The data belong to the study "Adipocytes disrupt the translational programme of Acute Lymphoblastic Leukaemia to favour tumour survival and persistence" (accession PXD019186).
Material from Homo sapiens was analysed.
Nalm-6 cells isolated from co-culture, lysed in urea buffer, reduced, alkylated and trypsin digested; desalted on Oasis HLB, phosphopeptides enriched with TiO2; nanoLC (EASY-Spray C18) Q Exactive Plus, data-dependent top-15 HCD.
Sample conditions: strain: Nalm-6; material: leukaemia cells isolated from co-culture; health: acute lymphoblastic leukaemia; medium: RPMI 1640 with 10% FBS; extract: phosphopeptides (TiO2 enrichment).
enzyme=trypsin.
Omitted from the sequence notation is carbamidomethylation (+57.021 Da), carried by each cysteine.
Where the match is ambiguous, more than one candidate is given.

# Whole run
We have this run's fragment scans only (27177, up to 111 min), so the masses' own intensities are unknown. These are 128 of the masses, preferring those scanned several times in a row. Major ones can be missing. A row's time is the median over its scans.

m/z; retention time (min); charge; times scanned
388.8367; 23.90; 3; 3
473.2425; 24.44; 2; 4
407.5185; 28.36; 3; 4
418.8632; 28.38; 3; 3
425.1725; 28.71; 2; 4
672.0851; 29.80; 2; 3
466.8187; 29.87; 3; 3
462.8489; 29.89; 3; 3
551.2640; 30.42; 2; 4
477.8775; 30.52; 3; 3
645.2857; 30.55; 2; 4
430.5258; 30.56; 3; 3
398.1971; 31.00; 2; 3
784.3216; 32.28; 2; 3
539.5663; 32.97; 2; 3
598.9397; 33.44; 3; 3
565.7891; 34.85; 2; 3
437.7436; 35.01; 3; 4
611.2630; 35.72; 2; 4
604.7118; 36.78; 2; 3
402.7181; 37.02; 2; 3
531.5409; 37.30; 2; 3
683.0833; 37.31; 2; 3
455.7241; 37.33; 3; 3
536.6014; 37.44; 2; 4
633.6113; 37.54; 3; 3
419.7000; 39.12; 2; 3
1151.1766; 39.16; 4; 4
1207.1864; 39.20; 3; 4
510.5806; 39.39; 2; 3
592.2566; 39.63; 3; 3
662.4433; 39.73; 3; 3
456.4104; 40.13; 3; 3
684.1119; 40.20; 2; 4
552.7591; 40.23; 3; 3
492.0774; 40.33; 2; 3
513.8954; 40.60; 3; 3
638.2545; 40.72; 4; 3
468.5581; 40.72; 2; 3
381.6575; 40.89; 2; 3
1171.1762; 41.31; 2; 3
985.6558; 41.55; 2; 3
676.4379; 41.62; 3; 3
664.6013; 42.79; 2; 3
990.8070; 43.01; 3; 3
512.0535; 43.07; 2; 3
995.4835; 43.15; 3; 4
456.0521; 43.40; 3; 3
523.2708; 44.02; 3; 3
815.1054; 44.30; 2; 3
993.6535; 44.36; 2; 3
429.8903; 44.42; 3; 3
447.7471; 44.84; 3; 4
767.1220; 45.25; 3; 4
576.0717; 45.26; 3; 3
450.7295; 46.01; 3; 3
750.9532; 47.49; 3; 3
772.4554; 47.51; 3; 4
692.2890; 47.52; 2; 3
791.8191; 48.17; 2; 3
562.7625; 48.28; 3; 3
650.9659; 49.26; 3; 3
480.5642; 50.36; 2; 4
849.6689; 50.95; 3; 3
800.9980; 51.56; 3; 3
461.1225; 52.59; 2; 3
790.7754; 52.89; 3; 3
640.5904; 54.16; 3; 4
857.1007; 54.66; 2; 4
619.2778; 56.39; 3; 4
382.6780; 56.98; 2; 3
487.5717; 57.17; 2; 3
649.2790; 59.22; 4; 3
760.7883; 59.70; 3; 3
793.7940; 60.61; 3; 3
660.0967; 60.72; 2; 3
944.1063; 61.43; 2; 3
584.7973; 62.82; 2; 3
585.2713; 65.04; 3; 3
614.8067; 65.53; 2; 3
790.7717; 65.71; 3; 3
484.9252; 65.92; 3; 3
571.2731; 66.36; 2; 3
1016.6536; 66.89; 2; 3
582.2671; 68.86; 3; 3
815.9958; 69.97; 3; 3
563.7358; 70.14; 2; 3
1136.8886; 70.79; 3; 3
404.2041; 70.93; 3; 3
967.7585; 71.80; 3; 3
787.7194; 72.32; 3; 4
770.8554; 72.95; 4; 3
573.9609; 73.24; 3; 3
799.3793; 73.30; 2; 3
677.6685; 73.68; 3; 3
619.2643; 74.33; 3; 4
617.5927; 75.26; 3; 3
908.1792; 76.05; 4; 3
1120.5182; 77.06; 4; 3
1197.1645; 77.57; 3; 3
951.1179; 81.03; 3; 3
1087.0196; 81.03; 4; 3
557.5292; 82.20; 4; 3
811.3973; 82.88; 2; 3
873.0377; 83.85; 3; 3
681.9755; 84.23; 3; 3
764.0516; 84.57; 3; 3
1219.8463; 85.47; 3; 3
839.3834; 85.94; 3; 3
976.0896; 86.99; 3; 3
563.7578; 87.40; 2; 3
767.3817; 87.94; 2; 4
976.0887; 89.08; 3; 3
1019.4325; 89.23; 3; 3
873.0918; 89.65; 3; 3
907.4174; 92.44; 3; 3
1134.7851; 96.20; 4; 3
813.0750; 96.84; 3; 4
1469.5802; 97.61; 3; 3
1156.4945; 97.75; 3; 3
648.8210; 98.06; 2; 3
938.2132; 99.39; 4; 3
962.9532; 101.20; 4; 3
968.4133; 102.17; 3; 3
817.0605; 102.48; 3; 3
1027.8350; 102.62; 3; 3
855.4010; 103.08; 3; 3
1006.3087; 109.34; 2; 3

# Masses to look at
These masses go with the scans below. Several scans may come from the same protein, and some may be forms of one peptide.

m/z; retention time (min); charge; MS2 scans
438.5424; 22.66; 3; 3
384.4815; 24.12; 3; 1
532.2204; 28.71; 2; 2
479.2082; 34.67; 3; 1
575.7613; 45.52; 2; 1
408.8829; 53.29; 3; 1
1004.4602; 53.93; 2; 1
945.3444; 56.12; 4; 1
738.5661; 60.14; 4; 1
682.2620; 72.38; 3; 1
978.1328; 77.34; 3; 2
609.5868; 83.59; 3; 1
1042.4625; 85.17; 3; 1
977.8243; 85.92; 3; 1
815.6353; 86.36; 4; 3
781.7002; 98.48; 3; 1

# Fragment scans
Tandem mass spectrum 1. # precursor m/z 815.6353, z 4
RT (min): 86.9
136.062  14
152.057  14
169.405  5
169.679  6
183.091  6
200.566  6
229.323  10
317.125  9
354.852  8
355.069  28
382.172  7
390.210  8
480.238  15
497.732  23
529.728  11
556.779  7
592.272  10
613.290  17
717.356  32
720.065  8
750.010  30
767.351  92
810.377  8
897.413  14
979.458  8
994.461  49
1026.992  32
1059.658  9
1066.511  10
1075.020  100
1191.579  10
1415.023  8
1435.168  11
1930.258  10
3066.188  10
Proposed sequence: MGQAPSQSLLPPAQDQPRS(ph)PVPSAFSDQSR (prob. 0.60)
Explained peaks: 1075.020 [y20-98^2+] | 994.461 [y9] | 497.732 [y9^2+] | 897.413 [y8] | 592.272 [y5] | 317.125 [b3] | 390.210 [y3] | 810.377 [y7]

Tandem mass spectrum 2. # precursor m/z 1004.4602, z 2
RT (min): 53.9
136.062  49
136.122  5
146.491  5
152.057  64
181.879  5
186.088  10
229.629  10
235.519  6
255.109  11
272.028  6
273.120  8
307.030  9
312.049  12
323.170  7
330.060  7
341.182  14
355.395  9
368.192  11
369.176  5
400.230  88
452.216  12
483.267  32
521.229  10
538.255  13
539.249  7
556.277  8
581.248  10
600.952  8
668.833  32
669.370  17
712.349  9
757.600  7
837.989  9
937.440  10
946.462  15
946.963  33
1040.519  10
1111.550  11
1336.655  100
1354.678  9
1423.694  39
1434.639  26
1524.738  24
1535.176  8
Proposed sequence: QGSITSPQANEQSVT(ph)PQR (prob. 0.99)
Explained peaks: 1336.655 [y12-98] | 400.230 [y3] | 1423.694 [y13-98] | 483.267 [y4-98] | 668.833 [y12-98^2+] | 1434.639 [y12] | 1524.738 [y14-98] | 669.370 [y6-98] | 1111.550 [y10-98] | 255.109 [b3-18] | 368.192 [b4-18] | 581.248 [y4] | 1040.519 [y9-98] | 186.088 [b2] | 712.349 [y13-98^2+] | 273.120 [b3] | 556.277 [b6-18] | 369.176 [b4-17]

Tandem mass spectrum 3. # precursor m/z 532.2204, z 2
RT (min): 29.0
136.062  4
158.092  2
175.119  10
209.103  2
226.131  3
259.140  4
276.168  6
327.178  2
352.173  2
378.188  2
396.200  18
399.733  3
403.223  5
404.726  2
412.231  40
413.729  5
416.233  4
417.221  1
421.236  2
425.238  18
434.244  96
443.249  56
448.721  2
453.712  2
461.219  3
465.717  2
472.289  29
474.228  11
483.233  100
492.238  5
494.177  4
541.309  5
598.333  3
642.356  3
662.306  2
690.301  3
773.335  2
Proposed sequence: S(ph)RTS(ph)PVTR (prob. 0.99)
Explained peaks: 483.233 [precursor-98^2+] | 472.289 [y4] | 175.119 [y1] | 276.168 [y2] | 541.309 [y5-98] | 494.177 [b4-98] | 259.140 [y2-17] | 642.356 [y6-98] | 399.733 [y7-98^2+] | 690.301 [b6-98] | 226.131 [b2-98] | 327.178 [b3-98] | 448.721 [y7^2+] | 158.092 [y1-17]

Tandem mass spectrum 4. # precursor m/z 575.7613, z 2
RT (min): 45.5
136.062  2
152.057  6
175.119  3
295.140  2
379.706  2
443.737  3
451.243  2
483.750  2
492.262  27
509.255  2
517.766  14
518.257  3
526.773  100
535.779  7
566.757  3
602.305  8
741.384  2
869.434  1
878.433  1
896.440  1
Proposed sequence: S(ph)PQRPGWSR (prob. 0.99)
Explained peaks: 526.773 [precursor-98^2+] | 492.262 [y8^2+] | 602.305 [y5] | 566.757 [precursor-18^2+] | 175.119 [y1] | 443.737 [y7^2+] | 379.706 [y6^2+] | 483.750 [y8-17^2+] | 295.140 [b3-98] | 741.384 [y6-17] | 451.243 [b4-98] | 878.433 [b8-98] | 869.434 [y7-17]

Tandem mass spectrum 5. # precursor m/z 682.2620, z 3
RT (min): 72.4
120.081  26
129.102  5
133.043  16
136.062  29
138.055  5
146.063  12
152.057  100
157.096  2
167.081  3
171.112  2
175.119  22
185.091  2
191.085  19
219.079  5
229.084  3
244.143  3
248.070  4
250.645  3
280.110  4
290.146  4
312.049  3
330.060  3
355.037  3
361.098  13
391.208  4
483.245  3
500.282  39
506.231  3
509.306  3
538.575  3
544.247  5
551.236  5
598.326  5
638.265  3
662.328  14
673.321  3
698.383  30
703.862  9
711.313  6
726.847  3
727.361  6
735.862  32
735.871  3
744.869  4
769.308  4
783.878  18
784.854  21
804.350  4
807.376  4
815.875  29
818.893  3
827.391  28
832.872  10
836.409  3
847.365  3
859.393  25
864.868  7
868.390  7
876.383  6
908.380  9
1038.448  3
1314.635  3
Proposed sequence: MSCFSRPS(ph)M(ox)S(ph)PTPLDR (prob. 0.80) or MSCFS(ph)RPSM(ox)S(ph)PTPLDR (prob. 0.10) or MSCFSRPSM(ox)S(ph)PT(ph)PLDR (prob. 0.05)
The doubt is over which residue is modified.
Explained peaks under the best match: 500.282 [y4] | 698.383 [y6] | 120.081 [immonium F] | 175.119 [y1] | 784.854 [y13-98^2+] | 191.085 [a2] | 133.043 [immonium C(cam)] | 361.098 [b3-18] | 908.380 [y15-98^2+] | 864.868 [y14-98^2+] | 711.313 [y12-98^2+] | 551.236 [int(CFSR)] | 219.079 [b2] | 769.308 [b6] | 290.146 [y2] | 391.208 [int(FSR)] | 847.365 [y7-18] | 250.645 [y4^2+]

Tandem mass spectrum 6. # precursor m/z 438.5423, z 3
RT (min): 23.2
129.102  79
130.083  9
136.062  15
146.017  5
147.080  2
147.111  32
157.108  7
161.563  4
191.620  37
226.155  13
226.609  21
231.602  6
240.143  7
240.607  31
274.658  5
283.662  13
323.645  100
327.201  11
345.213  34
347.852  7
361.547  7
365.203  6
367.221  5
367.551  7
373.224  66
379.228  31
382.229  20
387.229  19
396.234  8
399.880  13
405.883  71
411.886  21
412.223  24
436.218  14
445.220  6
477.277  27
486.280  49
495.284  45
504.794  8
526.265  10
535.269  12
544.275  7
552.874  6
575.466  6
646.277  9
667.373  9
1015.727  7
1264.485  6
Proposed sequence: RRS(ph)PS(ph)PKPTK (prob. 0.98)
Explained peaks: 323.645 [b5-98^2+] | 129.102 [y1-18] | 405.883 [precursor-98^3+] | 191.620 [b3-98^2+] | 345.213 [y3] | 147.111 [y1] | 240.607 [b3^2+] | 382.229 [b3-98] | 436.218 [b7-98^2+] | 226.155 [int(PK)] | 535.269 [b9-98^2+] | 327.201 [y3-18] | 646.277 [b5-98] | 240.143 [b4-98^2+] | 157.108 [b2^2+] | 231.602 [b3-18^2+]

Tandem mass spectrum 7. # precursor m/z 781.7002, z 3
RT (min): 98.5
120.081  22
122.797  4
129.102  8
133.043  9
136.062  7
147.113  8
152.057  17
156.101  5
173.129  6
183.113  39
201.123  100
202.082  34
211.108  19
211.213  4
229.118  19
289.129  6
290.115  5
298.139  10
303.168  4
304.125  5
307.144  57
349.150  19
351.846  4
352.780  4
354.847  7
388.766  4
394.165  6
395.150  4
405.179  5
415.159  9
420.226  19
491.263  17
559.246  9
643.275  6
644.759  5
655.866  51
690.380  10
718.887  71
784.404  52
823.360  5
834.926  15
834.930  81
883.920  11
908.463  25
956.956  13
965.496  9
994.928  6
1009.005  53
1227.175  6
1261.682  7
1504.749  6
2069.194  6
Proposed sequence: EVSNFTMGS(ph)PLRGPGLEALCK (prob. 0.99)
Explained peaks: 201.123 [a2] | 834.930 [y16-98^2+] | 718.887 [y14-98^2+] | 307.144 [y2] | 1009.005 [y19-98^2+] | 784.404 [y15-98^2+] | 655.866 [y12^2+] | 202.082 [int(SN)] | 908.463 [y17-98^2+] | 120.081 [immonium F] | 229.118 [b2] | 420.226 [y3] | 211.108 [b2-18] | 349.150 [int(SNF)] | 491.263 [y4] | 883.920 [y16^2+] | 690.380 [y13-98^2+] | 298.139 [b3-18] | 965.496 [y18-98^2+] | 559.246 [b5-18] | 133.043 [immonium C(cam)] | 129.102 [y1-18] | 147.113 [y1] | 290.115 [y2-17]

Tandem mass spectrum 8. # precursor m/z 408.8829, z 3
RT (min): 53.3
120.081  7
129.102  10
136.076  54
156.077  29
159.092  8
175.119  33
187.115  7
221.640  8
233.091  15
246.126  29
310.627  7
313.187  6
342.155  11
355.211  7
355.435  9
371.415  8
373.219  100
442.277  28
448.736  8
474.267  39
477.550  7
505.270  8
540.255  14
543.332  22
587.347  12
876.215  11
Proposed sequence: QKS(ph)LTLTPTR (prob. 0.55) or QKSLT(ph)LTPTR (prob. 0.35)
The doubt is over which residue is modified.
Explained peaks under the best match: 373.219 [y3] | 474.267 [y4] | 175.119 [y1] | 587.347 [y5] | 187.115 [y3^2+] | 355.211 [y3-18] | 120.081 [b2-18^2+]

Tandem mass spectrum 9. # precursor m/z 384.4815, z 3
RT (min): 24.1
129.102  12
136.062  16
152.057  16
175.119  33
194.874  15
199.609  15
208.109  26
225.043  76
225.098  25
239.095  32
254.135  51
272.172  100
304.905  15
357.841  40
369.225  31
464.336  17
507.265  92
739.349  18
Proposed sequence: HSCSGSS(ph)PPR (prob. 0.50) or HSCSGS(ph)SPPR (prob. 0.20) or HSCS(ph)GSSPPR (prob. 0.15)
The doubt is over which residue is modified.
Explained peaks under the best match: 272.172 [y2] | 175.119 [y1] | 369.225 [y3] | 225.098 [b2]

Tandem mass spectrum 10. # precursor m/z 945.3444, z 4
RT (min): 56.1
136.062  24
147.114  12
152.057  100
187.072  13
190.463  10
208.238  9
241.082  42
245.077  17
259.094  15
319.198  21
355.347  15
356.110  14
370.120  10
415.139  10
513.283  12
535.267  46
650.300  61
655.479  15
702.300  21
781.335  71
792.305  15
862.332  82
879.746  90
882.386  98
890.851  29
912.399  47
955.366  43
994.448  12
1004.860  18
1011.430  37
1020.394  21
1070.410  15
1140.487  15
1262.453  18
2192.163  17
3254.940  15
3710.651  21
Proposed sequence: DAACQRPHEDCENS(ph)AGEEEDEEEETMDSETAK (prob. 0.90)
Explained peaks: 882.386 [y8] | 862.332 [b15-98^2+] | 781.335 [y7] | 650.300 [y6] | 535.267 [y5] | 955.366 [b17-98^2+] | 241.082 [int(EE-18)] | 1011.430 [y9] | 890.851 [b16-98^2+] | 702.300 [b6] | 319.198 [y3] | 245.077 [int(ED)] | 259.094 [int(EE)] | 1140.487 [y10] | 792.305 [b13^2+] | 187.072 [b2] | 147.114 [y1]

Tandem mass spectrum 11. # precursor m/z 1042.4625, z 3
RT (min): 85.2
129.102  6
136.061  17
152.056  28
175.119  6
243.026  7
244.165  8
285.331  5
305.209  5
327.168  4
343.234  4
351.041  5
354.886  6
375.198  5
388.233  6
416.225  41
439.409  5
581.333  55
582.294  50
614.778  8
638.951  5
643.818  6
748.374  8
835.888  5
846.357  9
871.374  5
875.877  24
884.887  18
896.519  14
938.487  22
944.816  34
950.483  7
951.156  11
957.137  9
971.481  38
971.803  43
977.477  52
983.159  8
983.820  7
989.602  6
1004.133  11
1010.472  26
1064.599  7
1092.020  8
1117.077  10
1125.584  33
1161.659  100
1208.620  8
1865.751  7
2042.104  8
Proposed sequence: SATRPS(ph)PS(ph)PERS(ph)STGPEPPAPTPLLAER (prob. 0.35) or SATRPS(ph)PS(ph)PERSS(ph)TGPEPPAPTPLLAER (prob. 0.30) or SATRPS(ph)PS(ph)PERSST(ph)GPEPPAPTPLLAER (prob. 0.20)
The doubt is over which residue is modified.
Explained peaks under the best match: 1161.659 [y11] | 581.333 [y11^2+] | 582.294 [b6-98] | 416.225 [b4] | 896.519 [y8] | 846.357 [b8-98] | 614.778 [b11-98^2+] | 1064.599 [y10] | 175.119 [y1] | 375.198 [y3]

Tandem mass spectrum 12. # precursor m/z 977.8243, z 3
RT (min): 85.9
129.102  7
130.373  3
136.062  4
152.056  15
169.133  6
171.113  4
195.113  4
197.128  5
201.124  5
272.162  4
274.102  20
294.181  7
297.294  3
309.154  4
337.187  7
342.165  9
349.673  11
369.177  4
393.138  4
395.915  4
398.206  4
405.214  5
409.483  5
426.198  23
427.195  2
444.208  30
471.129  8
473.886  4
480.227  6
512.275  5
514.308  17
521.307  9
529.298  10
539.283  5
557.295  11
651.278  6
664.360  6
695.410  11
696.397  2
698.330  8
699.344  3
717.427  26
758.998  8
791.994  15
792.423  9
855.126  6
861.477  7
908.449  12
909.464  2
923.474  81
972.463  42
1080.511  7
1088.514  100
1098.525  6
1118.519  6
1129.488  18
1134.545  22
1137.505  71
Proposed sequence: AAEPPVVQPVPPAALSGPSGEEGLS(ph)PGGKR (prob. 0.60)
Explained peaks: 923.474 [y20-98^2+] | 972.463 [y20^2+] | 1134.545 [y23^2+] | 274.102 [int(SGE)] | 514.308 [y5] | 792.423 [b8] | 521.307 [int(PPVVQ)] | 294.181 [int(PPV)] | 337.187 [int(PPAA)] | 664.360 [b7] | 272.162 [int(ALS)] | 369.177 [b4]

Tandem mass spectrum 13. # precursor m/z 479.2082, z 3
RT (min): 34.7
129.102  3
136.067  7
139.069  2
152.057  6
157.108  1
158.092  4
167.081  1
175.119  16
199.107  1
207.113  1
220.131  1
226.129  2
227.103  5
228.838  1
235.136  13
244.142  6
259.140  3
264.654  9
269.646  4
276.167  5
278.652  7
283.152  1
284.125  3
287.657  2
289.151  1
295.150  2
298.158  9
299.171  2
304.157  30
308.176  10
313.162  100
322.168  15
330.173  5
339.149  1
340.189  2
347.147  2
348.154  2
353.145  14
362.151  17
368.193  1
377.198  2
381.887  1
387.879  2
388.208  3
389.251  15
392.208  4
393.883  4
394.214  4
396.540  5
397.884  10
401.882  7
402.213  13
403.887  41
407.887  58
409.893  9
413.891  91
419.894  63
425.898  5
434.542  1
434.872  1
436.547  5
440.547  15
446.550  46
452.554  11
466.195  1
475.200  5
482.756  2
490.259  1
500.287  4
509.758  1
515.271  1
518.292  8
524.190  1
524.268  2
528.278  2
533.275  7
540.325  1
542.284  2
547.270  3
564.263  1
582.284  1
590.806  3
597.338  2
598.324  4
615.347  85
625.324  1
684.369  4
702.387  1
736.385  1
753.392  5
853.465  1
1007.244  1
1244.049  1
Proposed sequence: RSS(ph)RSS(ph)PELTR (prob. 0.70) or RS(ph)SRSS(ph)PELTR (prob. 0.15) or RSS(ph)RS(ph)SPELTR (prob. 0.10)
The doubt is over which residue is modified.
Explained peaks under the best match: 313.162 [b3-98] | 615.347 [y5] | 446.550 [precursor-98^3+] | 362.151 [b6-98^2+] | 175.119 [y1] | 389.251 [y3] | 235.136 [b4-98^2+] | 308.176 [y5^2+] | 518.292 [y4] | 278.652 [b5-98^2+] | 244.142 [b2] | 276.167 [y2] | 227.103 [int(PE)] | 475.200 [b8-98^2+] | 684.369 [y6-98] | 158.092 [y1-17] | 598.324 [y5-17] | 500.287 [y4-18] | 284.125 [b4^2+] | 259.140 [y2-17] | 299.171 [y5-18^2+] | 226.129 [b2-18] | 340.189 [int(PEL)] | 597.338 [y5-18] | 524.190 [b8^2+] | 157.108 [y1-18] | 199.107 [int(PE-28)]

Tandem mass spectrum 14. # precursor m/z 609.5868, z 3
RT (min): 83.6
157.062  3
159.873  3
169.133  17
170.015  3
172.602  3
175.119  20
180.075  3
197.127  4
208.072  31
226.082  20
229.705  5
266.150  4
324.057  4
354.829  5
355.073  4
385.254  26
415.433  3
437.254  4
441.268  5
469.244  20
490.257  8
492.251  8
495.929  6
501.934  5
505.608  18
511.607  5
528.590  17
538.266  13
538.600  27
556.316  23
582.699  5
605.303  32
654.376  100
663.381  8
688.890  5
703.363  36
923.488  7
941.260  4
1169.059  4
Proposed sequence: S(ph)SS(ph)PVTELASRS(ph)PIR (prob. 0.60) or SS(ph)S(ph)PVTELASRS(ph)PIR (prob. 0.15) or S(ph)SS(ph)PVTELAS(ph)RSPIR (prob. 0.10)
The doubt is over which residue is modified.
Explained peaks under the best match: 654.376 [y12-98^2+] | 703.363 [y12^2+] | 605.303 [y10^2+] | 385.254 [y3] | 556.316 [y10-98^2+] | 175.119 [y1] | 469.244 [y12^3+] | 169.133 [int(PV-28)] | 490.257 [y8^2+] | 441.268 [y8-98^2+] | 324.057 [b3-98] | 197.127 [int(PV)] | 157.062 [b2-98]

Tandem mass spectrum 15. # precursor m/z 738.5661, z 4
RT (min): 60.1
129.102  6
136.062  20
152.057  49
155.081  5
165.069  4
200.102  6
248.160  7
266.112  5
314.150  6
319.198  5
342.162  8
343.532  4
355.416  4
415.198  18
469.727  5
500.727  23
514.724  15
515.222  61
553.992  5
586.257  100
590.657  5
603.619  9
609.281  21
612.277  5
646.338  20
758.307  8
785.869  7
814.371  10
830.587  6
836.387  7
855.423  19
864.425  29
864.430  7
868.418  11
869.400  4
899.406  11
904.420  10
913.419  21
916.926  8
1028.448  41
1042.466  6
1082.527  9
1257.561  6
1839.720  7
Proposed sequence: RGEGDAPFS(ph)EPGTTSTQRPSS(ph)PETATK (prob. 0.55) or RGEGDAPFS(ph)EPGTTSTQRPS(ph)SPETATK (prob. 0.10) or RGEGDAPFS(ph)EPGTTS(ph)TQRPSSPETATK (prob. 0.10) or RGEGDAPFS(ph)EPGTT(ph)STQRPSSPETATK (prob. 0.05)
The doubt is over which residue is modified.
Explained peaks under the best match: 586.257 [b6] | 515.222 [b5] | 1028.448 [b10-98] | 609.281 [y17^3+] | 913.419 [y17^2+] | 646.338 [y6] | 514.724 [b10-98^2+] | 899.406 [b9-98] | 904.420 [y17-18^2+] | 342.162 [b7^2+] | 785.869 [y14^2+] | 864.430 [y17-98^2+] | 248.160 [y2] | 836.387 [y15^2+] | 129.102 [y1-18] | 319.198 [y3] | 155.081 [int(PG)]

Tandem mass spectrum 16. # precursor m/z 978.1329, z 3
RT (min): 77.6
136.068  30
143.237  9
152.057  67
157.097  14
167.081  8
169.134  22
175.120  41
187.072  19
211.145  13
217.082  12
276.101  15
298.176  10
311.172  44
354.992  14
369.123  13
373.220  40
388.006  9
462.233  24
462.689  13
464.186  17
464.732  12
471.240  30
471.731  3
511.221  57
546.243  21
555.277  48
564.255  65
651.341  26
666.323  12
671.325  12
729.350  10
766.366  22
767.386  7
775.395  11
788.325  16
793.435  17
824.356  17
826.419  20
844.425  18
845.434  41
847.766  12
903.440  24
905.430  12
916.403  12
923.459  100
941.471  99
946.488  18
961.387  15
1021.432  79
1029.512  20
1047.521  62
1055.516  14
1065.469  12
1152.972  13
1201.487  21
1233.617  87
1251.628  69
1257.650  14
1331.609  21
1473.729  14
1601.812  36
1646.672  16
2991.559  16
Proposed sequence: HGGSPQPLATTPLSQEPVNPPSEAS(ph)PTR (prob. 0.70) or HGGSPQPLATTPLSQEPVNPPS(ph)EASPTR (prob. 0.15)
The doubt is over which residue is modified.
Explained peaks under the best match: 923.459 [y9-98] | 1233.617 [y12-98] | 1021.432 [y9] | 564.255 [b6] | 1047.521 [b11] | 511.221 [y9^2+] | 555.277 [int(PLSQE)] | 311.172 [int(PVN)] | 845.434 [b9] | 175.120 [y1] | 373.220 [y3] | 1601.812 [b16] | 462.233 [y9-98^2+] | 546.243 [b6-18] | 1331.609 [y12] | 826.419 [y8-98] | 1029.512 [b11-18] | 946.488 [b10] | 1257.650 [b13] | 211.145 [int(PL)] | 462.689 [y8^2+] | 217.082 [int(SE)] | 464.732 [b10-18^2+] | 298.176 [int(PLS)] | 729.350 [y7-98]

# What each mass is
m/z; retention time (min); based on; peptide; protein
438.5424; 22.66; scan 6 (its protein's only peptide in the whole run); RRS(ph)PS(ph)PKPTK; RNPS1 (rests on one peptide)
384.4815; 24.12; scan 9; HSCSGSS(ph)PPR (site uncertain); SRRM2
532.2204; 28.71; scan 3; S(ph)RTS(ph)PVTR; SRRM2
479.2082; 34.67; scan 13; RSS(ph)RSS(ph)PELTR (site uncertain); SRRM2
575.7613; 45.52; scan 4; S(ph)PQRPGWSR; SRRM2
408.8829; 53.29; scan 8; QKS(ph)LTLTPTR (site uncertain); CCDC88A
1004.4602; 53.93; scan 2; QGSITSPQANEQSVT(ph)PQR; SRRM2
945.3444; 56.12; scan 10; DAACQRPHEDCENS(ph)AGEEEDEEEETMDSETAK; BACH2
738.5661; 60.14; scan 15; RGEGDAPFS(ph)EPGTTSTQRPSS(ph)PETATK (uncertain); SRRM2, if the peptide is right
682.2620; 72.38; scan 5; MSCFSRPS(ph)M(ox)S(ph)PTPLDR (site uncertain); SRRM2
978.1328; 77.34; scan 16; HGGSPQPLATTPLSQEPVNPPSEAS(ph)PTR (site uncertain); SRRM2
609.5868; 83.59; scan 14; S(ph)SS(ph)PVTELASRS(ph)PIR (site uncertain); SRRM2
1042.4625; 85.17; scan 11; SATRPS(ph)PS(ph)PERS(ph)STGPEPPAPTPLLAER (site uncertain); SRRM2
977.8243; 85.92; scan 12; AAEPPVVQPVPPAALSGPSGEEGLS(ph)PGGKR (uncertain); KDM6B, if the peptide is right
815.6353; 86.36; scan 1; MGQAPSQSLLPPAQDQPRS(ph)PVPSAFSDQSR (uncertain); SRRM2, if the peptide is right
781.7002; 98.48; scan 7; EVSNFTMGS(ph)PLRGPGLEALCK; BACH2

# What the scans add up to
- Scans 2, 3, 4, 5, 9, 11, 13, 14 and 16: 9 peptides of Serine/arginine repetitive matrix protein 2 (SRRM2, Q9UQ35). These scans cover residues 346-401, 536-544, 852-869, 889-898, 1101-1115, 1689-1699, 1984-1991 and 2114-2129 of its 2752 residues. Scans 1 and 15 may belong here too.
- Scans 7 and 10: 2 peptides of Transcription regulator protein BACH2 (BACH2, Q9BYV9). These scans cover residues 146-177 and 401-421 of its 841 residues.